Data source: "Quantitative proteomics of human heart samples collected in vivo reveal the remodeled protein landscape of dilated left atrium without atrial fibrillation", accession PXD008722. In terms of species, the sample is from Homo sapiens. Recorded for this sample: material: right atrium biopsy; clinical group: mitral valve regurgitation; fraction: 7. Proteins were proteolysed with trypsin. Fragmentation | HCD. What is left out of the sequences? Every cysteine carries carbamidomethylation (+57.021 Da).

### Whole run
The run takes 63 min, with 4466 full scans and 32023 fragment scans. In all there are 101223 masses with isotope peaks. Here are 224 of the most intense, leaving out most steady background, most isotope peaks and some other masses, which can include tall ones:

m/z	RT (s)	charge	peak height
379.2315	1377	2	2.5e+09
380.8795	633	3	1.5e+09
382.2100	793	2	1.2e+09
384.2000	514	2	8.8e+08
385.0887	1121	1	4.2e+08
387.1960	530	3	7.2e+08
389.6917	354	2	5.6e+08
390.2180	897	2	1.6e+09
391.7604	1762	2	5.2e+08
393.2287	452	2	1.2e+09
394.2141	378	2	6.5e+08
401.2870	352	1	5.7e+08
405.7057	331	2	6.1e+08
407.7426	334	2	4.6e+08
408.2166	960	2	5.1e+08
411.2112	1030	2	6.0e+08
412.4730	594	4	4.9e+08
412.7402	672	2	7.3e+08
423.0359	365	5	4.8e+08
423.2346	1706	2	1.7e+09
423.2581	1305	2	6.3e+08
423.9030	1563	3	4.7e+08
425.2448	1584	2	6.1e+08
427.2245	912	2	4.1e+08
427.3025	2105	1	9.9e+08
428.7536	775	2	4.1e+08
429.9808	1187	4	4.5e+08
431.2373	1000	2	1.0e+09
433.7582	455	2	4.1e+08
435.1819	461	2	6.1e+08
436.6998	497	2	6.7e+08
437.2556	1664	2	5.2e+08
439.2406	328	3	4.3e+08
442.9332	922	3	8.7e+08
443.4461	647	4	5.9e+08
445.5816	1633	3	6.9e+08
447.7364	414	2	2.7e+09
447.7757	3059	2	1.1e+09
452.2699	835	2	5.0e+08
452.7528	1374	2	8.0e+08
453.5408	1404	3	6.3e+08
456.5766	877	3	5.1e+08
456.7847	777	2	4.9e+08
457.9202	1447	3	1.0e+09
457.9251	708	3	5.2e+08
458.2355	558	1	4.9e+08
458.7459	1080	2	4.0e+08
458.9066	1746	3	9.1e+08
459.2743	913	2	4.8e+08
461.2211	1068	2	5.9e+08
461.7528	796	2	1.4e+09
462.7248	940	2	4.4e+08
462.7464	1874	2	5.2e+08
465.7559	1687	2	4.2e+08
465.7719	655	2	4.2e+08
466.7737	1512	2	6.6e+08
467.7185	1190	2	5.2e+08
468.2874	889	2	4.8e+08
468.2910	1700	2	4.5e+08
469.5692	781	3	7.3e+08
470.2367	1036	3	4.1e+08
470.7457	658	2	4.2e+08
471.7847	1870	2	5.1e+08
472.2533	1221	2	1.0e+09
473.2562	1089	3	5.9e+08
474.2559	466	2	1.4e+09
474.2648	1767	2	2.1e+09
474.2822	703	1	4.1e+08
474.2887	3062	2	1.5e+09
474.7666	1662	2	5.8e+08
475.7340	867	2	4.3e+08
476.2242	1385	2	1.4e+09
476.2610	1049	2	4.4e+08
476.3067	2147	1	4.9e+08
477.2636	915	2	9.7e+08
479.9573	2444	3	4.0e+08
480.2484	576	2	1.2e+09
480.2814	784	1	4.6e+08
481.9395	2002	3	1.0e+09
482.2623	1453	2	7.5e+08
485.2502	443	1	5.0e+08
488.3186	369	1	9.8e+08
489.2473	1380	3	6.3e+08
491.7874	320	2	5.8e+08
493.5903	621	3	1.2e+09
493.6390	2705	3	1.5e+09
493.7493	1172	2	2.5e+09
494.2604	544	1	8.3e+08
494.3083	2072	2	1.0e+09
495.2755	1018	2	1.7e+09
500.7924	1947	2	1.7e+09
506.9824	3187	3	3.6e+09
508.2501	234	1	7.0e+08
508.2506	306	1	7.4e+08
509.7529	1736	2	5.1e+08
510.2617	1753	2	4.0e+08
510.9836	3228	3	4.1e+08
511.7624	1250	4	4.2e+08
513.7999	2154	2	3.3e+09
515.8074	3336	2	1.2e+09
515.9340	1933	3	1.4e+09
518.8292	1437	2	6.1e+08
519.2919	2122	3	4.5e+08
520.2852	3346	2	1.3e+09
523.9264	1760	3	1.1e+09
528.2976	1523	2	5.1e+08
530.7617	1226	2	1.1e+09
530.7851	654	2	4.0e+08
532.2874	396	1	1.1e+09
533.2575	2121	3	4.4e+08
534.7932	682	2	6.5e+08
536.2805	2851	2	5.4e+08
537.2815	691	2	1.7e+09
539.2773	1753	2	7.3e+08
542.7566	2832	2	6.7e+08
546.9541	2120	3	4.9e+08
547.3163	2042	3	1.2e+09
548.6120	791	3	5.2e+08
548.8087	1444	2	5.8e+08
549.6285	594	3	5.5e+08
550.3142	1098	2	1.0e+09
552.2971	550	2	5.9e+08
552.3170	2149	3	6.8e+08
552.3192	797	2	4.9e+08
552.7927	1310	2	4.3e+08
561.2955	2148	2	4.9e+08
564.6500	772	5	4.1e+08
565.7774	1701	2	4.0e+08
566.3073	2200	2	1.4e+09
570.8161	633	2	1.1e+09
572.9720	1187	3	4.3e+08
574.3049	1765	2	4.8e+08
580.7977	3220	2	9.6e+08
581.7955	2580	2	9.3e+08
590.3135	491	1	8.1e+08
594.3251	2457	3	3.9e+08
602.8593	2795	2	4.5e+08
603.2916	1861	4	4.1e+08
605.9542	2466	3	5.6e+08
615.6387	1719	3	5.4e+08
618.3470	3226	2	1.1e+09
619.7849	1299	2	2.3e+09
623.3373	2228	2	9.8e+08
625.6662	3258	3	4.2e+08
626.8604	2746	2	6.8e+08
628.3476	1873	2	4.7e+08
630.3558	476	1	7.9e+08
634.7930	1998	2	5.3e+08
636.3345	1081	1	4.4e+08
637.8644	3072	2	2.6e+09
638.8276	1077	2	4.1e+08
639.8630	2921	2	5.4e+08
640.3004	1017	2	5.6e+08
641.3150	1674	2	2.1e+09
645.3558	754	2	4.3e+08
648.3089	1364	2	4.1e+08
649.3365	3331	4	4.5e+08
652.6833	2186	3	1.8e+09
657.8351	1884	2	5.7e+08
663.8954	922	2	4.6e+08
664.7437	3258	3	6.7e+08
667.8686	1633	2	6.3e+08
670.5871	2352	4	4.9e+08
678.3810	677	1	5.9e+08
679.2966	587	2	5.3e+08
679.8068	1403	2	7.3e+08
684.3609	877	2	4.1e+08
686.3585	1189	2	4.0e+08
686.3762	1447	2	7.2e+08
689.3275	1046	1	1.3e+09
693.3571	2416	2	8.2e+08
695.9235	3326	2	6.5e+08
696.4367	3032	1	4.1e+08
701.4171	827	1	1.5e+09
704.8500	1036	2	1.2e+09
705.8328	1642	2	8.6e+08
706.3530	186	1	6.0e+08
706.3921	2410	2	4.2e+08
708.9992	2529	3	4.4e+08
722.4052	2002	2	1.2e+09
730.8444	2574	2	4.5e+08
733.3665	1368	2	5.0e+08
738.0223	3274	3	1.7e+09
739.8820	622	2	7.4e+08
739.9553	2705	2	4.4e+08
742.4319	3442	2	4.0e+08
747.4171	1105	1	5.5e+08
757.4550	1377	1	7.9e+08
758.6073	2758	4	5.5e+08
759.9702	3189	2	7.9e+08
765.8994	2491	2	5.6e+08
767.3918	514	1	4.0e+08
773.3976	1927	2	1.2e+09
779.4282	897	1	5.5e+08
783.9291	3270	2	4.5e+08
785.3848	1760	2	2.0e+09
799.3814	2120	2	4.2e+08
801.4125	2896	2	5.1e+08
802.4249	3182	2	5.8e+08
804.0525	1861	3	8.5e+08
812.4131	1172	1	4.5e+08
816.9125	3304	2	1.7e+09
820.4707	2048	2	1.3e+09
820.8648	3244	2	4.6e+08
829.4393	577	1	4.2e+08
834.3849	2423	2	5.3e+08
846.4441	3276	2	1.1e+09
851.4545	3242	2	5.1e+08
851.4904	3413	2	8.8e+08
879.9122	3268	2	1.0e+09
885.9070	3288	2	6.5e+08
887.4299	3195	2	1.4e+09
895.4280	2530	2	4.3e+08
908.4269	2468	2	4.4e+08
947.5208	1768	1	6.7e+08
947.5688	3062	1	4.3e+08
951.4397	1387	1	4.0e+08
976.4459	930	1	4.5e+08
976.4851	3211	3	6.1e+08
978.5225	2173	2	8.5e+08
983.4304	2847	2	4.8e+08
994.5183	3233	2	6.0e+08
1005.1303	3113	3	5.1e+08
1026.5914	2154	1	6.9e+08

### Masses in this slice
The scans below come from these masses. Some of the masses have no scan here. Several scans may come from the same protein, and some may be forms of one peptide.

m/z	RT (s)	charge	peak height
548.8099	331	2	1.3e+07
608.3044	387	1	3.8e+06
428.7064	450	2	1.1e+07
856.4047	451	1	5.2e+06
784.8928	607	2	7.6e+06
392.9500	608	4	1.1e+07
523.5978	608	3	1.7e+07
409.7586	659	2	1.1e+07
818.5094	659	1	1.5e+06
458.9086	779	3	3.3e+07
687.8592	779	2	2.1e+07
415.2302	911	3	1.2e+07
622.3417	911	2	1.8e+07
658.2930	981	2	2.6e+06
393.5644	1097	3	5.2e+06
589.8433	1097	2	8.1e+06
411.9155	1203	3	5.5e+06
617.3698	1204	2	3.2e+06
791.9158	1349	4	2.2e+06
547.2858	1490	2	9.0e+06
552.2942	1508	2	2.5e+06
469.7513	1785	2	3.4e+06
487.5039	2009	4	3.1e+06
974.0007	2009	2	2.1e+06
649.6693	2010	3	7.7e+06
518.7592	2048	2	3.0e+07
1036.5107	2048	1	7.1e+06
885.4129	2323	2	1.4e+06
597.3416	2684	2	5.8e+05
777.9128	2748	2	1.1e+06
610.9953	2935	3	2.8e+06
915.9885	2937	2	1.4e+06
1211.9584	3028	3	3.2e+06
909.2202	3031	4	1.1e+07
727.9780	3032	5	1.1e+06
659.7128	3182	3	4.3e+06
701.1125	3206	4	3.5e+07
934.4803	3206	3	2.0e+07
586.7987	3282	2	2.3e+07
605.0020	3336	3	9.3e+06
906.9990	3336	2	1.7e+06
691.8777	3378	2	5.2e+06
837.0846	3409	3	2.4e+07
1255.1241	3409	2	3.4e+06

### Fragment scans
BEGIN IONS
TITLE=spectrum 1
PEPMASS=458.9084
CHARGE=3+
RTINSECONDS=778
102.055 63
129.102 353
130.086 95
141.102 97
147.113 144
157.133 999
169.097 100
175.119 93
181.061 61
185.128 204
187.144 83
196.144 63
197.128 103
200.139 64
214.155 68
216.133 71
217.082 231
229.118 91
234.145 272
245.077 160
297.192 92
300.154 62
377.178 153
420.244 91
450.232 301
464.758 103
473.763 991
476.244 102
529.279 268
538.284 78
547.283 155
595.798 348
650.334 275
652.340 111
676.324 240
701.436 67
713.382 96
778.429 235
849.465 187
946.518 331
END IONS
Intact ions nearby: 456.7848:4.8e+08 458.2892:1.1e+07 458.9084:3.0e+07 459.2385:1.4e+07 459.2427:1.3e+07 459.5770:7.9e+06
Putative IDs:
1) ALDEPAKTESVSK - 99%
From: Muscular LMNA-interacting protein (MLIP, Q5VWP3)
Labelled peaks: 102.055 [imm(E)] | 129.102 [y1-H2O] | 130.086 [y1-NH3] | 141.102 [PA-CO internal] | 147.113 [y1] | 157.133 [a2] | 169.097 [PA internal] | 185.128 [b2] | 200.139 [AK internal] | 216.133 [y2-H2O] | 217.082 [ES internal] | 229.118 [LD internal] | 234.145 [y2] | 245.077 [DE internal] | 297.192 [PAK internal] | 300.154 [b3] | 420.244 [y4] | 464.758 [y9-H2O++] | 473.763 [y9++] | 529.279 [y10-H2O++] | 538.284 [y10++] | 595.798 [y11++] | 650.334 [y6] | 652.340 [y12++] | 778.429 [y7] | 849.465 [y8] | 946.518 [y9]

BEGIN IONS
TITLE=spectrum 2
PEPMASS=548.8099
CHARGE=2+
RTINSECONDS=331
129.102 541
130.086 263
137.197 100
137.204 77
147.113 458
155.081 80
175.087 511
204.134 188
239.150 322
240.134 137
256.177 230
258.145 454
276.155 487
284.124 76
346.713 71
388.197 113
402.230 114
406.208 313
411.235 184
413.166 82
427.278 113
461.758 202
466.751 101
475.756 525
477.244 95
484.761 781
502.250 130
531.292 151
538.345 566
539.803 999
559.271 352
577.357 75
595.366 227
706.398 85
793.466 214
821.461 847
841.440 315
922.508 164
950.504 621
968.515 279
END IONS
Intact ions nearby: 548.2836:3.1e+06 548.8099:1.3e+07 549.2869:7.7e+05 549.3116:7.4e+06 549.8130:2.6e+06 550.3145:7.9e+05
Putative IDs:
1) VRGPKGPEEK - 99%
From: Heterogeneous nuclear ribonucleoprotein U (HNRNPU, Q00839)
Labelled peaks: 129.102 [y1-H2O] | 130.086 [y1-NH3] | 147.113 [y1] | 155.081 [GP internal] | 239.150 [b2-NH3] | 256.177 [b2] | 258.145 [y2-H2O] | 276.155 [y2] | 284.124 [GPE internal] | 346.713 [b7++] | 402.230 [b8-H2O++] | 411.235 [b8++] | 413.166 [GPEE internal] | 466.751 [b9-H2O++] | 475.756 [b9++] | 502.250 [y4] | 538.345 [b5] | 539.803 [precursor-H2O++] | 559.271 [y5] | 577.357 [b6-H2O] | 595.366 [b6] | 793.466 [a8] | 821.461 [b8] | 841.440 [y8] | 922.508 [a9] | 950.504 [b9]

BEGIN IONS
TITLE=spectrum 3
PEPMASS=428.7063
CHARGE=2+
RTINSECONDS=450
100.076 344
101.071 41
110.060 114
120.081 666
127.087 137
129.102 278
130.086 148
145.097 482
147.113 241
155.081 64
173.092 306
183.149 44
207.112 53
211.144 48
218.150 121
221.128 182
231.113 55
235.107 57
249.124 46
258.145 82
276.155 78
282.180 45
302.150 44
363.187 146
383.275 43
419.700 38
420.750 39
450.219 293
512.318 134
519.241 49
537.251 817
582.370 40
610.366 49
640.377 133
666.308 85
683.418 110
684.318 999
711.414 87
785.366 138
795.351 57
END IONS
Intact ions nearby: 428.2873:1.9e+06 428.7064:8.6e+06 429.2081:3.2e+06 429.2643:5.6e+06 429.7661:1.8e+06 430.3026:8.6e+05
Putative IDs:
1) ATFSSSEK - 99%
From: Muscular LMNA-interacting protein (MLIP, Q5VWP3)
Labelled peaks: 120.081 [imm(F)] | 129.102 [y1-H2O] | 130.086 [y1-NH3] | 145.097 [a2] | 147.113 [y1] | 155.081 [b2-H2O] | 173.092 [b2] | 207.112 [FS-CO internal] | 221.128 [TF-CO internal] | 231.113 [TF-H2O internal] | 235.107 [FS internal] | 249.124 [TF internal] | 258.145 [y2-H2O] | 276.155 [y2] | 302.150 [b3-H2O] | 363.187 [y3] | 419.700 [precursor-H2O++] | 450.219 [y4] | 519.241 [y5-H2O] | 537.251 [y5] | 666.308 [y6-H2O] | 684.318 [y6] | 785.366 [y7]

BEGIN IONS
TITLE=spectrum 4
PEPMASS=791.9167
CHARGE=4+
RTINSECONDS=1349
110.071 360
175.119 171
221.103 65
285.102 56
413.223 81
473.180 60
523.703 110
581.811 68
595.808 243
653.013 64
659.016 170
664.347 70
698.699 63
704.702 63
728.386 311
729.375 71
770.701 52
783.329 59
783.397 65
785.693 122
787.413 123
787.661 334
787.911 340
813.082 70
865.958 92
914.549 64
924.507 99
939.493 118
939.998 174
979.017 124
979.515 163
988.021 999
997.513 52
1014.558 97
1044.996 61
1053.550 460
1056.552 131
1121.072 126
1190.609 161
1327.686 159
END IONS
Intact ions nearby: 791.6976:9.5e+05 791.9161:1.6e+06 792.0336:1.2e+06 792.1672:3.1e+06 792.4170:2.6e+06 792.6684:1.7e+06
Putative IDs:
1) VRGVAMNPVEHPFGGGNH(ox)QHIGKPSTIRR - 15%
2) VRGVAMNPVEHPFGGGNHQH(ox)IGKPSTIRR - 15%
3) VRGVAMNPVEHPFGGGNHQHIGKP(ox)STIRR - 10%
The doubt is over which residue is modified.
From: Large ribosomal subunit protein uL2 (RPL8, P62917), if the peptide is right
Labelled peaks (top candidate): 110.071 [imm(H)] | 175.119 [y1] | 413.223 [b8++] | 595.808 [b11++] | 659.016 [y18+++] | 704.702 [y19+++] | 728.386 [b7] | 787.413 [precursor-H2O++++] | 787.661 [precursor-NH3++++] | 787.911 [precursor-NH3++++ 13C] | 865.958 [y16++] | 914.549 [y8] | 924.507 [b9] | 939.493 [y17++] | 939.998 [y17++ 13C] | 979.017 [y18-H2O++] | 979.515 [y18-NH3++] | 988.021 [y18++] | 997.513 [b28+++] | 1053.550 [b10] | 1056.552 [y19++] | 1121.072 [y20++] | 1190.609 [b11]

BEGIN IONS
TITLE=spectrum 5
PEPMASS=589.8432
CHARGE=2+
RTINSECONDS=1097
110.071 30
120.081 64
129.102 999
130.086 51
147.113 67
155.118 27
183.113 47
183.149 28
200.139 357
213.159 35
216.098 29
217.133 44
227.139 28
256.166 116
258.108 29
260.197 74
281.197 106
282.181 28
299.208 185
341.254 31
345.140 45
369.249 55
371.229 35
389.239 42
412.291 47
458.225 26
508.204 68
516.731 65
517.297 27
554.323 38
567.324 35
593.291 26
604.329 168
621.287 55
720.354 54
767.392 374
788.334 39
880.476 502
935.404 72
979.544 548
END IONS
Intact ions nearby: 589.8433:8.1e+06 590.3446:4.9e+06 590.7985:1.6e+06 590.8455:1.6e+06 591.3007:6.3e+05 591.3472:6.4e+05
Putative IDs:
1) AKVIYSQELK - 99%
From: F-box only protein 40 (FBXO40, Q9UH90)
Labelled peaks: 129.102 [y1-H2O] | 130.086 [y1-NH3] | 147.113 [y1] | 183.113 [b2-NH3] | 200.139 [b2] | 213.159 [VI internal] | 216.098 [SQ internal] | 258.108 [QE internal] | 260.197 [y2] | 281.197 [b3-H2O] | 282.181 [b3-NH3] | 299.208 [b3] | 341.254 [KVI internal] | 345.140 [SQE internal] | 371.229 [y3-H2O] | 389.239 [y3] | 412.291 [b4] | 458.225 [SQEL internal] | 508.204 [YSQE internal] | 517.297 [y4] | 554.323 [y9++] | 604.329 [y5] | 767.392 [y6] | 880.476 [y7] | 979.544 [y8]

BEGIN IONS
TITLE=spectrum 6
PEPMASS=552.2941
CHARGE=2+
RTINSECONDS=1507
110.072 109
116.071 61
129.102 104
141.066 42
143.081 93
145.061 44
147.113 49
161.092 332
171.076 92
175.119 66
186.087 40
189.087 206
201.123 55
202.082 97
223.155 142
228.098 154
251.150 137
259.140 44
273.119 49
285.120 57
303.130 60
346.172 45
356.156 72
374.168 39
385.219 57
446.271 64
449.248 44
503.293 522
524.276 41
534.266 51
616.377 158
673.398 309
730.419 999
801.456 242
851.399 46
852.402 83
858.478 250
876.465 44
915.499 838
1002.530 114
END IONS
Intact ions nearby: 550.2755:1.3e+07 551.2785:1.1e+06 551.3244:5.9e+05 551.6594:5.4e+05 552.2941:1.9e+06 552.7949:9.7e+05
Putative IDs:
1) TSGGAGGLGSLRA - 99%
From: Desmin (DES, P17661)
Labelled peaks: 145.061 [SG internal] | 161.092 [a2] | 171.076 [b2-H2O] | 186.087 [GGA internal] | 189.087 [b2] | 201.123 [SL internal] | 202.082 [SGG internal] | 228.098 [b3-H2O] | 273.119 [SGGA internal] | 285.120 [b4-H2O] | 303.130 [b4] | 346.172 [a5] | 356.156 [b5-H2O] | 374.168 [b5] | 446.271 [y4] | 449.248 [y11-H2O++] | 503.293 [y5] | 616.377 [y6] | 673.398 [y7] | 730.419 [y8] | 801.456 [y9] | 858.478 [y10] | 915.499 [y11] | 1002.530 [y12]

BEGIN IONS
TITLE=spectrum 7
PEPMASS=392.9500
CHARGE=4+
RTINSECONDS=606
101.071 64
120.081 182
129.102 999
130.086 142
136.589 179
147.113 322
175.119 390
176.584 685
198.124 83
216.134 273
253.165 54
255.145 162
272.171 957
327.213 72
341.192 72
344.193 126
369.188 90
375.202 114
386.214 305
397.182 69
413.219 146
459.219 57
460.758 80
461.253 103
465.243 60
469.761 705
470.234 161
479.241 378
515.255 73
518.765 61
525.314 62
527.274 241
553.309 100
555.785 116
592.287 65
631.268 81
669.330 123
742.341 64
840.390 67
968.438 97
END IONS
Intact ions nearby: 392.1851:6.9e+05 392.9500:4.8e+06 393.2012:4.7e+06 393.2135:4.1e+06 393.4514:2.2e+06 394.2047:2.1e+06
Putative IDs:
1) SKQDGDLRGPENPR - 98%
From: Muscular LMNA-interacting protein (MLIP, Q5VWP3)
Labelled peaks: 101.071 [imm(Q)] | 136.589 [y2++] | 175.119 [y1] | 198.124 [b2-H2O] | 216.134 [b2] | 255.145 [y2-NH3] | 272.171 [y2] | 327.213 [LRG internal] | 344.193 [b3] | 369.188 [y3-NH3] | 386.214 [y3] | 413.219 [y7++] | 459.219 [b4] | 460.758 [y8-H2O++] | 461.253 [y8-NH3++] | 469.761 [y8++] | 470.234 [b9-H2O++] | 479.241 [b9++] | 515.255 [y4] | 518.765 [b10-H2O++] | 527.274 [y9++] | 555.785 [y10++] | 592.287 [b11++] | 631.268 [b6] | 669.330 [y6]

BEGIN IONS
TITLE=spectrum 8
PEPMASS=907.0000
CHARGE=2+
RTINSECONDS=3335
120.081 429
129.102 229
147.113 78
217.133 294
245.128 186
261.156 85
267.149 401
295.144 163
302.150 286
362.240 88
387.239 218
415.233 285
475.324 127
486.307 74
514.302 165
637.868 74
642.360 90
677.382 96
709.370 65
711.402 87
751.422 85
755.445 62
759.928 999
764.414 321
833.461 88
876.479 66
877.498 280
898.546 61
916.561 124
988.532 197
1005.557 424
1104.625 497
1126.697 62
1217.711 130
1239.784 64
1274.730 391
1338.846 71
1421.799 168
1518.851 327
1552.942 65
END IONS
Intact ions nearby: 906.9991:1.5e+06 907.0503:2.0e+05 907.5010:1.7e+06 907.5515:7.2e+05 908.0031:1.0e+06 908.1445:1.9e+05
Putative IDs:
1) FFPFGLVQLSSDLSKK - 99%
From: Sialate O-acetylesterase (SIAE, Q9HAT2)
Labelled peaks: 120.081 [imm(F)] | 129.102 [y1-H2O] | 147.113 [y1] | 217.133 [FP-CO internal] | 245.128 [FP internal] | 267.149 [a2] | 295.144 [b2] | 302.150 [PFG internal] | 362.240 [y3] | 415.233 [PFGL internal] | 475.324 [y4] | 514.302 [PFGLV internal] | 637.868 [y12++] | 642.360 [PFGLVQ internal] | 677.382 [y6] | 709.370 [b6] | 711.402 [y13++] | 751.422 [y14-NH3++] | 759.928 [y14++] | 764.414 [y7] | 833.461 [y15++] | 877.498 [y8] | 988.532 [y9-NH3] | 1005.557 [y9] | 1104.625 [y10] | 1217.711 [y11] | 1274.730 [y12] | 1421.799 [y13] | 1518.851 [y14]

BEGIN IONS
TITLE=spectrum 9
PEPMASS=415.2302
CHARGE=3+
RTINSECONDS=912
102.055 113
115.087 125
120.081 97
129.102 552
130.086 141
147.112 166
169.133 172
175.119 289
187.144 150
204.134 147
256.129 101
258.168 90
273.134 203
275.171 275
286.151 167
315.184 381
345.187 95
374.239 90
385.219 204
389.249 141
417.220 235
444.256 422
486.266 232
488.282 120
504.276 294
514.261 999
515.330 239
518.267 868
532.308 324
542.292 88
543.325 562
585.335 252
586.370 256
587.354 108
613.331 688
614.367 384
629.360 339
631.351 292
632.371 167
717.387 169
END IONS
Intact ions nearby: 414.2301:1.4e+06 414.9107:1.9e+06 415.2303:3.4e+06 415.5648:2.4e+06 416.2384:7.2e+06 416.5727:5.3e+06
Putative IDs:
1) RQ(deam)VEVLTNQR - 98%
From: Desmin (DES, P17661)
Labelled peaks: 102.055 [imm(E)] | 175.119 [y1] | 286.151 [b2] | 385.219 [b3] | 417.220 [y3] | 486.266 [a4] | 514.261 [b4] | 518.267 [y4] | 585.335 [a5] | 613.331 [b5] | 631.351 [y5]

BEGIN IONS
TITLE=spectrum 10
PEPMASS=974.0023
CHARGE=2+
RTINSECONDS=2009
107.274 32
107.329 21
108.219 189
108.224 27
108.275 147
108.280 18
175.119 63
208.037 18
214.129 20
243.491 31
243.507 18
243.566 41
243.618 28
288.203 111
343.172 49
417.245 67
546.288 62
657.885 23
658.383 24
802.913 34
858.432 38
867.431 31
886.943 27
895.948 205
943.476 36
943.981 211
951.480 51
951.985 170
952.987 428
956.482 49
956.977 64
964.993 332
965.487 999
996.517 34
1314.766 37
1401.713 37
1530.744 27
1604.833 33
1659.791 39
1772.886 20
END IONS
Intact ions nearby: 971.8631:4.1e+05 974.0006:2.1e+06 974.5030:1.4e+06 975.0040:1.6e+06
Putative IDs:
1) GREPTRVAELYEEELR - 90%
From: Desmin (DES, P17661)
Labelled peaks: 175.119 [y1] | 214.129 [b2] | 288.203 [y2] | 343.172 [b3] | 417.245 [y3] | 546.288 [y4] | 802.913 [y13++] | 858.432 [y14-H2O++] | 867.431 [y14++] | 886.943 [b15++] | 951.480 [y7] | 964.993 [precursor-H2O++] | 965.487 [precursor-NH3++] | 996.517 [b9] | 1401.713 [b12] | 1530.744 [b13] | 1604.833 [y13] | 1659.791 [b14] | 1772.886 [b15]

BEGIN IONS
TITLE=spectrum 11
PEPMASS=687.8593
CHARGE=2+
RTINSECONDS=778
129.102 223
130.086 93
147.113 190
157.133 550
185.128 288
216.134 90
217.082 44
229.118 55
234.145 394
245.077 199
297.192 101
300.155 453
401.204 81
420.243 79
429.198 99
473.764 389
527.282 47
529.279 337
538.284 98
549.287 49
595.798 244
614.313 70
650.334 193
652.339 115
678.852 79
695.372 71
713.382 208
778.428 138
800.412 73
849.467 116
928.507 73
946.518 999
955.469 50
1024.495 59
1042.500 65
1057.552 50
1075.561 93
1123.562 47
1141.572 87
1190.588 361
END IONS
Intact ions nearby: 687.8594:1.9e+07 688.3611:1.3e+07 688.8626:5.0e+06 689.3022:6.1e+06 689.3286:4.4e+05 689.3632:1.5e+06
Same neutral mass as scan 1, at another charge and at about the same time. Shared peaks include scan 1's y6, y7, y8, y9, y9++, y10++, y11++ and y12++.
Putative IDs:
1) ALDEPAKTESVSK - 99%
From: Muscular LMNA-interacting protein (MLIP, Q5VWP3)
Labelled peaks: 129.102 [y1-H2O] | 130.086 [y1-NH3] | 147.113 [y1] | 157.133 [a2] | 185.128 [b2] | 216.134 [y2-H2O] | 217.082 [ES internal] | 229.118 [LD internal] | 234.145 [y2] | 245.077 [DE internal] | 297.192 [PAK internal] | 300.155 [b3] | 401.204 [a4] | 420.243 [y4] | 429.198 [b4] | 473.764 [y9++] | 527.282 [PAKTE internal] | 529.279 [y10-H2O++] | 538.284 [y10++] | 549.287 [y5] | 595.798 [y11++] | 614.313 [PAKTES internal] | 650.334 [y6] | 652.339 [y12++] | 678.852 [precursor-H2O++] | 778.428 [y7] | 849.467 [y8] | 928.507 [y9-H2O] | 946.518 [y9] | 955.469 [b9] | 1024.495 [b10-H2O] | 1042.500 [b10] | 1057.552 [y10-H2O] | 1075.561 [y10] | 1123.562 [b11-H2O] | 1141.572 [b11] | 1190.588 [y11]

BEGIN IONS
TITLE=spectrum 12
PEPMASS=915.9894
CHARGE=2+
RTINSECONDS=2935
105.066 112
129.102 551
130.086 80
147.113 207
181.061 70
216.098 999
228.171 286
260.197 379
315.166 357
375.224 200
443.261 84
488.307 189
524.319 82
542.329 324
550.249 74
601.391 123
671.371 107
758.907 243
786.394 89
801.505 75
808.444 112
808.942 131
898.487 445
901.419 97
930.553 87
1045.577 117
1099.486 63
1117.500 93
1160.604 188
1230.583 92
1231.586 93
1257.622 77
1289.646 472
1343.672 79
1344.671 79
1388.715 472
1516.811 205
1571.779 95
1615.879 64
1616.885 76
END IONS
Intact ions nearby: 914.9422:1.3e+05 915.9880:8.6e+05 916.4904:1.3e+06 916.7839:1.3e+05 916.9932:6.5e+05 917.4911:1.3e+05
Putative IDs:
1) SQVKVEDDESLLLDLK - 99%
From: Caveolae-associated protein 4 (CAVIN4, Q5BKX8)
Labelled peaks: 129.102 [y1-H2O] | 130.086 [y1-NH3] | 147.113 [y1] | 216.098 [b2] | 228.171 [VK internal] | 260.197 [y2] | 315.166 [b3] | 375.224 [y3] | 443.261 [b4] | 488.307 [y4] | 524.319 [b5-H2O] | 542.329 [b5] | 550.249 [b10-H2O++] | 601.391 [y5] | 671.371 [b6] | 758.907 [y13++] | 786.394 [b7] | 801.505 [y7] | 808.444 [y14++] | 808.942 [y14++ 13C] | 901.419 [b8] | 930.553 [y8] | 1045.577 [y9] | 1099.486 [b10-H2O] | 1117.500 [b10] | 1160.604 [y10] | 1230.583 [b11] | 1231.586 [b11 13C] | 1289.646 [y11] | 1343.672 [b12] | 1344.671 [b12 13C] | 1388.715 [y12] | 1516.811 [y13] | 1571.779 [b14] | 1615.879 [y14] | 1616.885 [y14 13C]

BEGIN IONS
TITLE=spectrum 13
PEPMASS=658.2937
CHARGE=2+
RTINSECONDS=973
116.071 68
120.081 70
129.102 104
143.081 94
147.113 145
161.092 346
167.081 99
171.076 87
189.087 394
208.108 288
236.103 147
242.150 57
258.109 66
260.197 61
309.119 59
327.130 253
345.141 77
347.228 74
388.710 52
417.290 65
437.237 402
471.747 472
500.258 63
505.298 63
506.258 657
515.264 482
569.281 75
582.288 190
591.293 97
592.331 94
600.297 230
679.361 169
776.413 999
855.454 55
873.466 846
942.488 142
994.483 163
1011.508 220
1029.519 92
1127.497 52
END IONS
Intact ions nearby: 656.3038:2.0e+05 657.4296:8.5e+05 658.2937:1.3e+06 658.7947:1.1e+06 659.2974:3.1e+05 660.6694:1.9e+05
Putative IDs:
1) TSSS(ph)PPSSSASLK - 98%
From: Muscular LMNA-interacting protein (MLIP, Q5VWP3)
Labelled peaks: 129.102 [y1-H2O] | 147.113 [y1] | 161.092 [a2] | 171.076 [b2-H2O] | 189.087 [b2] | 258.109 [b3-H2O] | 260.197 [y2] | 345.141 [b4-H3PO4] | 347.228 [y3] | 388.710 [y8++] | 437.237 [y9++] | 471.747 [y10-H3PO4++] | 505.298 [y5] | 515.264 [y11-H3PO4++] | 592.331 [y6] | 679.361 [y7] | 776.413 [y8] | 855.454 [y9-H2O] | 873.466 [y9] | 942.488 [y10-H3PO4] | 1029.519 [y11-H3PO4] | 1127.497 [y11]

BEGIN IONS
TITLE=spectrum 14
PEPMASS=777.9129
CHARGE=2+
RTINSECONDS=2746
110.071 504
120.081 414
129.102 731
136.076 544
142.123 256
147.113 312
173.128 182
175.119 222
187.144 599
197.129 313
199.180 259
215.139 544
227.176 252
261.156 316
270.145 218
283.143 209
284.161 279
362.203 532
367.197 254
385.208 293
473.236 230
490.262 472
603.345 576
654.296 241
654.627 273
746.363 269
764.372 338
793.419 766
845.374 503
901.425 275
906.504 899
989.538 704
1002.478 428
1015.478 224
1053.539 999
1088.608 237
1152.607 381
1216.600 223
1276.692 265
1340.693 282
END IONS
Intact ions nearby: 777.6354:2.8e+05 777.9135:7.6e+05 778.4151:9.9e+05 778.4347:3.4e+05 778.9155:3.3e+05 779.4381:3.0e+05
Putative IDs:
1) LTSTVM(ox)LW(kyn)LQTNK - 90%
From: F-actin-capping protein subunit beta (CAPZB, P47756)
Labelled peaks: 129.102 [y1-H2O] | 147.113 [y1] | 187.144 [a2] | 197.129 [b2-H2O] | 215.139 [b2] | 261.156 [y2] | 284.161 [b3-H2O] | 362.203 [y3] | 385.208 [b4-H2O] | 473.236 [y4-NH3] | 490.262 [y4] | 603.345 [y5] | 793.419 [y6] | 906.504 [y7] | 989.538 [y8-CH4SO] | 1053.539 [y8] | 1088.608 [y9-CH4SO] | 1152.607 [y9] | 1276.692 [y11-CH4SO] | 1340.693 [y11]

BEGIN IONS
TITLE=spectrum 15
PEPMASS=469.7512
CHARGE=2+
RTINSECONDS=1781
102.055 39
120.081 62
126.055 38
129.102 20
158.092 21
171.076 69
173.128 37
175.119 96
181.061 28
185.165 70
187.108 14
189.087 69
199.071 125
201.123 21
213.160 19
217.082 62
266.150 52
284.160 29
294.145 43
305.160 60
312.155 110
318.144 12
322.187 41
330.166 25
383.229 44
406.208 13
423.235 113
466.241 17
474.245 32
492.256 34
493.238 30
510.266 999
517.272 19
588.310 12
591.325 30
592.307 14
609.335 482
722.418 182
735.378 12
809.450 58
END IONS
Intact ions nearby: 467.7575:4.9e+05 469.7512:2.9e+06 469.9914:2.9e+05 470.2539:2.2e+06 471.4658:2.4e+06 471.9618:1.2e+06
Putative IDs:
1) ESLVSTFR - 99%
From: F-box only protein 40 (FBXO40, Q9UH90)
Labelled peaks: 102.055 [a1] | 120.081 [imm(F)] | 158.092 [y1-NH3] | 173.128 [SL-CO internal] | 175.119 [y1] | 185.165 [LV-CO internal] | 187.108 [VS internal] | 189.087 [a2] | 199.071 [b2-H2O] | 201.123 [SL internal] | 213.160 [LV internal] | 217.082 [b2] | 305.160 [y2-NH3] | 312.155 [b3-H2O] | 322.187 [y2] | 330.166 [b3] | 406.208 [y3-NH3] | 423.235 [y3] | 492.256 [y4-H2O] | 493.238 [y4-NH3] | 510.266 [y4] | 591.325 [y5-H2O] | 592.307 [y5-NH3] | 609.335 [y5] | 722.418 [y6] | 809.450 [y7]

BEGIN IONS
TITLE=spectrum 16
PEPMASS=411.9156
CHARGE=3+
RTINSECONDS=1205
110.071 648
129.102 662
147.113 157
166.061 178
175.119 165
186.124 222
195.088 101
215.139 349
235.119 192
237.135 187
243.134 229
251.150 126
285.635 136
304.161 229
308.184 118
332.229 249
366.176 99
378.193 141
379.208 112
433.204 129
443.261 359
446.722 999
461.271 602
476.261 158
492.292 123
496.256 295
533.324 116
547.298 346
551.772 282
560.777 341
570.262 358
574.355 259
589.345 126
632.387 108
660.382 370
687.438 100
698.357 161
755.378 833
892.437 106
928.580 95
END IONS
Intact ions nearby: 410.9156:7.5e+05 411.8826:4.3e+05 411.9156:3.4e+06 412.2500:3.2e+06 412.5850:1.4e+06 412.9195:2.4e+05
Putative IDs:
1) APHLQLIEGKK - 99%
From: Band 4.1-like protein 2 (EPB41L2, O43491)
Labelled peaks: 110.071 [imm(H)] | 129.102 [y1-H2O] | 147.113 [y1] | 332.229 [y3] | 379.208 [HLQ internal] | 443.261 [y4-H2O] | 461.271 [y4] | 476.261 [PHLQ internal] | 492.292 [HLQL internal] | 533.324 [y9++] | 547.298 [b5] | 574.355 [y5] | 589.345 [PHLQL internal] | 632.387 [a6] | 660.382 [b6] | 687.438 [y6] | 928.580 [y8]

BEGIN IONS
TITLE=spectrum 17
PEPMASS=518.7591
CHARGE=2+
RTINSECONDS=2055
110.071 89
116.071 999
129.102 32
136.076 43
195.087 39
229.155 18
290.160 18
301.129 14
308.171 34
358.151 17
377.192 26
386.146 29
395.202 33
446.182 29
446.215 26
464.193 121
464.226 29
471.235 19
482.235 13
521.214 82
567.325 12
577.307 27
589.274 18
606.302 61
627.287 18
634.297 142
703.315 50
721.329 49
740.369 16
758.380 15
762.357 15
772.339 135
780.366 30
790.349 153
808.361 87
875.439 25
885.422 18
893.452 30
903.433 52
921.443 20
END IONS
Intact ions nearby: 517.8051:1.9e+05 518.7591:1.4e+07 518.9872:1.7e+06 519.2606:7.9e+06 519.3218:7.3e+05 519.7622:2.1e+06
Putative IDs:
1) YYHGLSSLP - 99%
From: Coiled-coil-helix-coiled-coil-helix domain-containing protein 10, mitochondrial (CHCHD10, Q8WYQ3)
Labelled peaks: 110.071 [imm(H)] | 116.071 [y1] | 136.076 [imm(Y)] | 195.087 [HG internal] | 229.155 [y2] | 301.129 [YH internal] | 308.171 [HGL internal] | 358.151 [YHG internal] | 395.202 [HGLS internal] | 446.182 [b3-H2O] | 464.193 [b3] | 471.235 [YHGL internal] | 521.214 [b4] | 606.302 [a5] | 634.297 [b5] | 703.315 [b6-H2O] | 721.329 [b6] | 780.366 [a7] | 790.349 [b7-H2O] | 808.361 [b7] | 893.452 [a8] | 903.433 [b8-H2O] | 921.443 [b8]

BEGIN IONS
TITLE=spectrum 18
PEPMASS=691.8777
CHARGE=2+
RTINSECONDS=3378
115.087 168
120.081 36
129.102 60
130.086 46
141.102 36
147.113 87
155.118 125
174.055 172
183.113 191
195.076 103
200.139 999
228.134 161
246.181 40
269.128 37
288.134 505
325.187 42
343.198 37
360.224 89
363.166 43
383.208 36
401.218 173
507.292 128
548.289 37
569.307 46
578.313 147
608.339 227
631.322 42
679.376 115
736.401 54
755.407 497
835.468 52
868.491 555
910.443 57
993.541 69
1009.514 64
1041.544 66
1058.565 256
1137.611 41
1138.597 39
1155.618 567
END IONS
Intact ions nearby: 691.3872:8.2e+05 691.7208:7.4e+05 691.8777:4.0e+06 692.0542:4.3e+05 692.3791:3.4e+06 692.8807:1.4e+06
Putative IDs:
1) NLPW(kyn)LFTFNVK - 90%
From: Band 4.1-like protein 2 (EPB41L2, O43491)
Labelled peaks: 120.081 [imm(F)] | 129.102 [y1-H2O] | 130.086 [y1-NH3] | 147.113 [y1] | 200.139 [a2] | 228.134 [b2] | 246.181 [y2] | 288.134 [PW(kyn) internal] | 325.187 [b3] | 343.198 [y3-NH3] | 360.224 [y3] | 363.166 [TFN internal] | 401.218 [LPW(kyn) internal] | 507.292 [y4] | 548.289 [PW(kyn)LF internal] | 569.307 [y9-H2O++] | 578.313 [y9++] | 608.339 [y5] | 755.407 [y6] | 868.491 [y7] | 1041.544 [y8-NH3] | 1058.565 [y8] | 1137.611 [y9-H2O] | 1138.597 [y9-NH3] | 1155.618 [y9]

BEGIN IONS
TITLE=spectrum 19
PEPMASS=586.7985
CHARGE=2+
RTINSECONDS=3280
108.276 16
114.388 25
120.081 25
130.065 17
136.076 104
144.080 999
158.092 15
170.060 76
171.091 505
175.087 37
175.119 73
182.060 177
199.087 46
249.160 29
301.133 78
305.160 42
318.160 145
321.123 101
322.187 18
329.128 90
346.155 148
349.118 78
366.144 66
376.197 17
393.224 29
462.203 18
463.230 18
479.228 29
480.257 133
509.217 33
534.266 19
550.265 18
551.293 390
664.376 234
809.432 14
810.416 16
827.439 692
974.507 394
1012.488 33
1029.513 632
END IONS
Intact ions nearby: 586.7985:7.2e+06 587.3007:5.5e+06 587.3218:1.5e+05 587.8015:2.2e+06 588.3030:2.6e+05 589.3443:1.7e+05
Putative IDs: unassigned

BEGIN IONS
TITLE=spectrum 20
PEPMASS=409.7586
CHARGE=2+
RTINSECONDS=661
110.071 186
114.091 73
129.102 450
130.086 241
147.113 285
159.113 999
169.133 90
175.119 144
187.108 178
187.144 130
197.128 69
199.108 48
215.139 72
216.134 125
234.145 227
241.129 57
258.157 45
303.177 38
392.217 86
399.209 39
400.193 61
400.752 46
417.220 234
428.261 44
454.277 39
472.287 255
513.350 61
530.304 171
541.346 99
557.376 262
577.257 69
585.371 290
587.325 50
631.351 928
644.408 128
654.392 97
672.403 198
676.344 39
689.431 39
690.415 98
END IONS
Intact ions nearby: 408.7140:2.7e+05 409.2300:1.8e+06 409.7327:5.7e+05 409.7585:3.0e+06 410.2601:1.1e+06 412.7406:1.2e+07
Putative IDs:
1) TRLTISK - 98%
From: Immunoglobulin heavy variable 2-70D (IGHV2-70D, A0A0C4DH43) (or a close relative)
Labelled peaks: 129.102 [y1-H2O] | 130.086 [y1-NH3] | 147.113 [y1] | 216.134 [y2-H2O] | 234.145 [y2] | 241.129 [b2-NH3] | 258.157 [b2] | 400.752 [precursor-H2O++] | 454.277 [b4-H2O] | 472.287 [b4] | 557.376 [a5] | 585.371 [b5] | 644.408 [a6] | 654.392 [b6-H2O] | 672.403 [b6]

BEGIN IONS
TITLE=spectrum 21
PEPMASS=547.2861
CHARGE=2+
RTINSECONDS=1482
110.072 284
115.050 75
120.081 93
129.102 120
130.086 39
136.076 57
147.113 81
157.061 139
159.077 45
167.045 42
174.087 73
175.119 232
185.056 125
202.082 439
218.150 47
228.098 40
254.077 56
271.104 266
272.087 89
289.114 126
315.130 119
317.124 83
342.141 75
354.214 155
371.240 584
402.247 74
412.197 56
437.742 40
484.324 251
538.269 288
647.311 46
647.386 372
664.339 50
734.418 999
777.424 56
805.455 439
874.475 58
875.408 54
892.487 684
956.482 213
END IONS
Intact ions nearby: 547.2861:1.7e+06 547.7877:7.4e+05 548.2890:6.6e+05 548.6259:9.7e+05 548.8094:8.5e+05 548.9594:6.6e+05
Putative IDs:
1) SNSASYIPVR - 99%
From: Muscular LMNA-interacting protein (MLIP, Q5VWP3)
Labelled peaks: 136.076 [imm(Y)] | 159.077 [SA internal] | 174.087 [a2] | 175.119 [y1] | 185.056 [b2-NH3] | 202.082 [b2] | 271.104 [b3-H2O] | 272.087 [b3-NH3] | 289.114 [b3] | 342.141 [b4-H2O] | 354.214 [y3-NH3] | 371.240 [y3] | 437.742 [y8-H2O++] | 484.324 [y4] | 647.386 [y5] | 734.418 [y6] | 805.455 [y7] | 874.475 [y8-H2O] | 892.487 [y8]

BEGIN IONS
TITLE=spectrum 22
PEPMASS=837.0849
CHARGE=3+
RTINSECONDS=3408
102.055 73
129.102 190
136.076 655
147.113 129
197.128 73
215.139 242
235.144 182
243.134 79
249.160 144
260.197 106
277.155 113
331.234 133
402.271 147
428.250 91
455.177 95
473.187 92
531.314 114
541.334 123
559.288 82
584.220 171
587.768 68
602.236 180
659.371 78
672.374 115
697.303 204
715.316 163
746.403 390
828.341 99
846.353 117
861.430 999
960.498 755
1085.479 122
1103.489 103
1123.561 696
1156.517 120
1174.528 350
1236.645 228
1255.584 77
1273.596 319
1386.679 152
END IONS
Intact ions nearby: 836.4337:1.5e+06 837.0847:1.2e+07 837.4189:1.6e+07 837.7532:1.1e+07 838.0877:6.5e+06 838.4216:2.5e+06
Putative IDs:
1) ELDDELMKEAVLYVDSQEAALK - 99%
From: Ketimine reductase mu-crystallin (CRYM, Q14894)
Labelled peaks: 102.055 [a1] | 129.102 [y1-H2O] | 136.076 [imm(Y)] | 147.113 [y1] | 215.139 [a2] | 243.134 [b2] | 249.160 [LY-CO internal] | 260.197 [y2] | 277.155 [LY internal] | 331.234 [y3] | 402.271 [y4] | 428.250 [KEAV internal] | 455.177 [b4-H2O] | 473.187 [b4] | 531.314 [y5] | 584.220 [b5-H2O] | 587.768 [b10++] | 659.371 [y6] | 697.303 [b6-H2O] | 715.316 [b6] | 746.403 [y7] | 828.341 [b7-H2O] | 846.353 [b7] | 861.430 [y8] | 960.498 [y9] | 1085.479 [b9-H2O] | 1103.489 [b9] | 1123.561 [y10] | 1156.517 [b10-H2O] | 1174.528 [b10] | 1236.645 [y11] | 1255.584 [b11-H2O] | 1273.596 [b11] | 1386.679 [b12]

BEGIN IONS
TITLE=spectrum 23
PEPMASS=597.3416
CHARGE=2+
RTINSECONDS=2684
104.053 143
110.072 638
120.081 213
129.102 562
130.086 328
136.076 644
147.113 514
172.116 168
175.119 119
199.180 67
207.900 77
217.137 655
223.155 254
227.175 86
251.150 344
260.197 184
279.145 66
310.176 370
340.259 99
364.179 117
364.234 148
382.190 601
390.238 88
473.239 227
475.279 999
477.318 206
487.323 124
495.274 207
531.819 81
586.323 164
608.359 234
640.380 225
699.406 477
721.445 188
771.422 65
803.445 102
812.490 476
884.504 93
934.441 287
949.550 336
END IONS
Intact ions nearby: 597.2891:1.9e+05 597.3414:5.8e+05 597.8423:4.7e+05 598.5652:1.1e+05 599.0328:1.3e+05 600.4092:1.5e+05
Putative IDs:
1) MIHILLYYK - 99%
From: 26S proteasome non-ATPase regulatory subunit 10 (PSMD10, O75832)
Labelled peaks: 104.053 [imm(M)] | 110.072 [imm(H)] | 129.102 [y1-H2O] | 130.086 [y1-NH3] | 136.076 [imm(Y)] | 147.113 [y1] | 199.180 [IL-CO internal] | 217.137 [a2] | 223.155 [IH-CO internal] | 227.175 [IL internal] | 251.150 [IH internal] | 310.176 [y2] | 340.259 [ILL internal] | 364.179 [b3-H2O] | 364.234 [IHI internal] | 382.190 [b3] | 390.238 [LLY internal] | 473.239 [y3] | 475.279 [y7++] | 477.318 [IHIL internal] | 495.274 [b4] | 531.819 [y8++] | 586.323 [y4] | 608.359 [b5] | 699.406 [y5] | 721.445 [b6] | 812.490 [y6] | 884.504 [b7] | 949.550 [y7]

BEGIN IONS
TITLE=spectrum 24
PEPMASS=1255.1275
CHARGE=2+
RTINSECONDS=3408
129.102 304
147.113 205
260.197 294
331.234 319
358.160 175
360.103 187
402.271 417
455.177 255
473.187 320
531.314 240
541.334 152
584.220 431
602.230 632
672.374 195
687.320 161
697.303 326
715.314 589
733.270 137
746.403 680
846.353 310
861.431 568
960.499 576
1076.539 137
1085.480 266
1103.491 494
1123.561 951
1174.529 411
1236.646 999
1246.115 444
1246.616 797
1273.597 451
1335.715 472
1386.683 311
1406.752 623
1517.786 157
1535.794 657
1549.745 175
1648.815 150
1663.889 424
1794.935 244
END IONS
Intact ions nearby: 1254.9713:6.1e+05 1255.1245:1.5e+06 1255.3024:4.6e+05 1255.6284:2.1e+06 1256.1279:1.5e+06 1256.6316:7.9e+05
Same neutral mass as scan 22, in a different charge state and at about the same time. Recurring here: scan 22's y3, y4, y5, y7, y8, y9, y10 and y11.
Putative IDs:
1) ELDDELMKEAVLYVDSQEAALK - 99%
From: Ketimine reductase mu-crystallin (CRYM, Q14894)
Labelled peaks: 129.102 [y1-H2O] | 147.113 [y1] | 260.197 [y2] | 331.234 [y3] | 358.160 [b3] | 360.103 [DDE internal] | 402.271 [y4] | 455.177 [b4-H2O] | 473.187 [b4] | 531.314 [y5] | 584.220 [b5-H2O] | 602.230 [b5] | 687.320 [a6] | 697.303 [b6-H2O] | 715.314 [b6] | 746.403 [y7] | 846.353 [b7] | 861.431 [y8] | 960.499 [y9] | 1076.539 [y19++] | 1085.480 [b9-H2O] | 1103.491 [b9] | 1123.561 [y10] | 1174.529 [b10] | 1236.646 [y11] | 1246.115 [precursor-H2O++] | 1246.616 [precursor-NH3++] | 1273.597 [b11] | 1335.715 [y12] | 1386.683 [b12] | 1406.752 [y13] | 1517.786 [y14-H2O] | 1535.794 [y14] | 1549.745 [b13] | 1648.815 [b14] | 1663.889 [y15] | 1794.935 [y16]

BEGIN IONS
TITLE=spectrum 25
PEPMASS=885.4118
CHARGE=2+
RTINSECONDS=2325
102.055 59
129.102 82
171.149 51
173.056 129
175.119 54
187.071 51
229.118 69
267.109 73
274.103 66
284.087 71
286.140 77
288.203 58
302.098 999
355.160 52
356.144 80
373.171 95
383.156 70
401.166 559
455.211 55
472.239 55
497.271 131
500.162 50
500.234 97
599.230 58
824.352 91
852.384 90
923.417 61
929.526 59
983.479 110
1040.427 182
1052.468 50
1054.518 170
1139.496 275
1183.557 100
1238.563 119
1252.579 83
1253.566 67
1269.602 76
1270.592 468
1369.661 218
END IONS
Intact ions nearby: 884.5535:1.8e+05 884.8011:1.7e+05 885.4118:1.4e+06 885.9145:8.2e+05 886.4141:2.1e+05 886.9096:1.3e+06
Putative IDs:
1) DGEVVSEATQQ(deam)QHEVL - 35%
2) DGEVVSEATQQQ(deam)HEVL - 35%
3) DGEVVSEATQ(deam)QQHEVL - 30%
The doubt is over which residue is modified.
From: Desmin (DES, P17661)
Labelled peaks (top candidate): 102.055 [imm(E)] | 173.056 [b2] | 187.071 [GE internal] | 229.118 [EV internal] | 267.109 [HE internal] | 274.103 [a3] | 284.087 [b3-H2O] | 286.140 [GEV internal] | 302.098 [b3] | 373.171 [a4] | 383.156 [b4-H2O] | 401.166 [b4] | 472.239 [a5] | 497.271 [y4] | 500.234 [b5] | 983.479 [y8] | 1054.518 [y9] | 1183.557 [y10] | 1252.579 [y11-H2O] | 1253.566 [y11-NH3] | 1270.592 [y11] | 1369.661 [y12]

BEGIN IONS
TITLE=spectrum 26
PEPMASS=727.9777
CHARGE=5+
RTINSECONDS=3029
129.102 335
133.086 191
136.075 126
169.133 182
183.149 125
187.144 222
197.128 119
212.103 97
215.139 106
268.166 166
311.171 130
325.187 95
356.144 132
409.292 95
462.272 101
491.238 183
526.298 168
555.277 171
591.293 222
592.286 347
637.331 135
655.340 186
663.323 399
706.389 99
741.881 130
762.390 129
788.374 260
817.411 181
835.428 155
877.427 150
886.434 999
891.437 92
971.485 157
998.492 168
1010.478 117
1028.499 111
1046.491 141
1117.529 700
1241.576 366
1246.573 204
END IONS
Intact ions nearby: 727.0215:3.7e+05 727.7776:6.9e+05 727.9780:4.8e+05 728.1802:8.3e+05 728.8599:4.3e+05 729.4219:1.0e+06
Putative IDs:
1) VYKAPEEPNIQVNPLGIPVNSKEPEEVATCVGR isolated at M+2 - 90%
From: Cell surface glycoprotein MUC18 (MCAM, P43121)
Labelled peaks: 136.075 [imm(Y)] | 169.133 [PV-CO internal] | 197.128 [PV internal] | 212.103 [PN internal] | 268.166 [PLG internal] | 311.171 [VNP internal] | 325.187 [PNI internal] | 356.144 [PEE internal] | 462.272 [b4] | 491.238 [y4] | 526.298 [PVNSK internal] | 591.293 [y16+++] | 592.286 [y5] | 655.340 [PVNSKE internal] | 663.323 [y6] | 741.881 [b13++] | 762.390 [y7] | 788.374 [y14++] | 817.411 [b7] | 877.427 [y16-H2O++] | 886.434 [y16++] | 891.437 [y8] | 971.485 [y18++] | 1028.499 [b9] | 1117.529 [y10] | 1246.573 [y11]

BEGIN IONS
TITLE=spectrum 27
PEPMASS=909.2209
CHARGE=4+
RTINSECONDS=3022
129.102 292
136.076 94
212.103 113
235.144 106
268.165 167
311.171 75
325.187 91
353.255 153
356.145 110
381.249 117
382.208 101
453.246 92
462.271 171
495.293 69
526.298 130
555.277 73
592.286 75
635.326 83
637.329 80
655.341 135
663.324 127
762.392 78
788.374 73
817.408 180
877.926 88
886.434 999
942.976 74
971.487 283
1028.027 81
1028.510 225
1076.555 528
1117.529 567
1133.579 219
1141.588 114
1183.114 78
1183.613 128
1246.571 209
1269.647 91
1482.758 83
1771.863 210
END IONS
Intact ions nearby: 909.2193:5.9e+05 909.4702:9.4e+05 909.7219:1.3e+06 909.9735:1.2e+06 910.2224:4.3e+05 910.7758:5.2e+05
Putative IDs:
1) VYKAPEEPNIQVNPLGIPVNSKEPEEVATCVGR - 99%
From: Cell surface glycoprotein MUC18 (MCAM, P43121)
Labelled peaks: 136.076 [imm(Y)] | 212.103 [PN internal] | 235.144 [a2] | 268.165 [PLG internal] | 311.171 [VNP internal] | 325.187 [PNI internal] | 356.145 [PEE internal] | 381.249 [PLGI internal] | 382.208 [NPLG internal] | 453.246 [PNIQ internal] | 462.271 [b4] | 526.298 [PVNSK internal] | 592.286 [y5] | 635.326 [b11++] | 655.341 [PVNSKE internal] | 663.324 [y6] | 762.392 [y7] | 788.374 [y14++] | 817.408 [b7] | 877.926 [y16-NH3++] | 886.434 [y16++] | 942.976 [y17++] | 971.487 [y18++] | 1028.027 [y19++] | 1028.510 [b9] | 1076.555 [y20++] | 1117.529 [y10] | 1133.579 [y21++] | 1141.588 [b10] | 1183.114 [y22++] | 1183.613 [y22++ 13C] | 1246.571 [y11] | 1269.647 [b11] | 1482.758 [b13] | 1771.863 [y16]

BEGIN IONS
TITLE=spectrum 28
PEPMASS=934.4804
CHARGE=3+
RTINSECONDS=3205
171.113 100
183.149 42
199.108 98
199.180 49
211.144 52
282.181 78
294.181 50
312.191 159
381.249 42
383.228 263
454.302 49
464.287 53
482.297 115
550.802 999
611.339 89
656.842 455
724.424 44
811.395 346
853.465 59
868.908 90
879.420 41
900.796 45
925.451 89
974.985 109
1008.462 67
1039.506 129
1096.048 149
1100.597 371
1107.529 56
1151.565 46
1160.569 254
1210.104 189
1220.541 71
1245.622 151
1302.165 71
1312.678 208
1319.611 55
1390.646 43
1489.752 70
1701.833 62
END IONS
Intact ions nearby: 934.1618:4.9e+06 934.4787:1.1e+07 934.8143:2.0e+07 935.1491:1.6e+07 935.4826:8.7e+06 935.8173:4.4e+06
Putative IDs:
1) TPLAVELEVLDGHDPDPGRLLCQTR - 99%
From: Acyl-coenzyme A thioesterase 2, mitochondrial (ACOT2, P49753)
Labelled peaks: 171.113 [a2] | 183.149 [PL-CO internal] | 199.108 [b2] | 211.144 [PL internal] | 282.181 [PLA internal] | 294.181 [b3-H2O] | 312.191 [b3] | 381.249 [PLAV internal] | 383.228 [b4] | 454.302 [a5] | 464.287 [b5-H2O] | 482.297 [b5] | 550.802 [y9++] | 611.339 [b6] | 656.842 [y11++] | 724.424 [b7] | 811.395 [y14++] | 853.465 [b8] | 868.908 [y15++] | 900.796 [y24+++] | 925.451 [y16++] | 974.985 [y17++] | 1039.506 [y18++] | 1096.048 [y19++] | 1100.597 [y9] | 1151.565 [y20-H2O++] | 1160.569 [y20++] | 1210.104 [y21++] | 1245.622 [y22++] | 1302.165 [y23++] | 1312.678 [y11] | 1489.752 [b14] | 1701.833 [b16]

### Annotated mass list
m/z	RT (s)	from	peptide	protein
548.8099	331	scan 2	VRGPKGPEEK	HNRNPU
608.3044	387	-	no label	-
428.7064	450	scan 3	ATFSSSEK	MLIP
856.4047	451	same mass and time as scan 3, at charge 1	ATFSSSEK	MLIP
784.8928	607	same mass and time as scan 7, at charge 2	SKQDGDLRGPENPR	MLIP
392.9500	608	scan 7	SKQDGDLRGPENPR	MLIP
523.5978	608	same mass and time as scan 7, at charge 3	SKQDGDLRGPENPR	MLIP
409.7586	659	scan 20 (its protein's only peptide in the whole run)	TRLTISK	IGHV2-70D (or a close relative) (rests on one peptide)
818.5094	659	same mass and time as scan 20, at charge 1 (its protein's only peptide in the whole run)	TRLTISK	IGHV2-70D (or a close relative) (rests on one peptide)
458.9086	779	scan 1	ALDEPAKTESVSK	MLIP
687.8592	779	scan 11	ALDEPAKTESVSK	MLIP
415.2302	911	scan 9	RQ(deam)VEVLTNQR	DES
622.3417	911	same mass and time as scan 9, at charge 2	RQ(deam)VEVLTNQR	DES
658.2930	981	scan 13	TSSS(ph)PPSSSASLK	MLIP
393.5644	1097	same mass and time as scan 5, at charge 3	AKVIYSQELK	FBXO40
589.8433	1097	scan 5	AKVIYSQELK	FBXO40
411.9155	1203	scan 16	APHLQLIEGKK	EPB41L2
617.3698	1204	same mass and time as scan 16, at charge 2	APHLQLIEGKK	EPB41L2
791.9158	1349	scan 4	VRGVAMNPVEHPFGGGNH(ox)QHIGKPSTIRR (only a guess)	RPL8, if the peptide is right
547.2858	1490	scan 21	SNSASYIPVR	MLIP
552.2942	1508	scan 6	TSGGAGGLGSLRA	DES
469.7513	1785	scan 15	ESLVSTFR	FBXO40
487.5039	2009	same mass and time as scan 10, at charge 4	GREPTRVAELYEEELR	DES
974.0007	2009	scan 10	GREPTRVAELYEEELR	DES
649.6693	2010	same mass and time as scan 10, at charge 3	GREPTRVAELYEEELR	DES
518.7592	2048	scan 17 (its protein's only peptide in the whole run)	YYHGLSSLP	CHCHD10 (rests on one peptide)
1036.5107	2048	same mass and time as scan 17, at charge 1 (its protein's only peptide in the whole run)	YYHGLSSLP	CHCHD10 (rests on one peptide)
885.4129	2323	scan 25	DGEVVSEATQQ(deam)QHEVL (site uncertain)	DES
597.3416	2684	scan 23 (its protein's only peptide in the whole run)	MIHILLYYK	PSMD10 (rests on one peptide)
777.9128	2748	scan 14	LTSTVM(ox)LW(kyn)LQTNK	CAPZB
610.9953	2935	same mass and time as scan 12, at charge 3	SQVKVEDDESLLLDLK	CAVIN4
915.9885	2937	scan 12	SQVKVEDDESLLLDLK	CAVIN4
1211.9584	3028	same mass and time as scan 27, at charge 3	VYKAPEEPNIQVNPLGIPVNSKEPEEVATCVGR	MCAM
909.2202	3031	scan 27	VYKAPEEPNIQVNPLGIPVNSKEPEEVATCVGR	MCAM
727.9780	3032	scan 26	VYKAPEEPNIQVNPLGIPVNSKEPEEVATCVGR isolated at M+2	MCAM
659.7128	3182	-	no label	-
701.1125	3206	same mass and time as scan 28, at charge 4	TPLAVELEVLDGHDPDPGRLLCQTR	ACOT2
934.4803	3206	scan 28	TPLAVELEVLDGHDPDPGRLLCQTR	ACOT2
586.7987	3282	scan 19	no label	-
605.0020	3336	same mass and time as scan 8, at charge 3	FFPFGLVQLSSDLSKK	SIAE
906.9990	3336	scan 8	FFPFGLVQLSSDLSKK	SIAE
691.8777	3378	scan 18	NLPW(kyn)LFTFNVK	EPB41L2
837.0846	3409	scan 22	ELDDELMKEAVLYVDSQEAALK	CRYM
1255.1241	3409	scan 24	ELDDELMKEAVLYVDSQEAALK	CRYM

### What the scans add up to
- Scans 1, 3, 7, 11, 13 and 21: 5 peptides of Muscular LMNA-interacting protein (MLIP, Q5VWP3). These scans cover residues 345-367, 564-577, 602-609 and 764-776 of its 993 residues.
- Scans 5 and 15: 2 peptides of F-box only protein 40 (FBXO40, Q9UH90). These scans cover residues 532-541 and 693-700 of its 709 residues.
- Scans 6, 9, 10 and 25: 4 peptides of Desmin (DES, P17661). These scans cover residues 59-71, 145-160, 164-173 and 455-470 of its 470 residues.
- Scans 16 and 18: 2 peptides of Band 4.1-like protein 2 (EPB41L2, O43491). These scans cover residues 285-295 and 602-612 of its 1005 residues.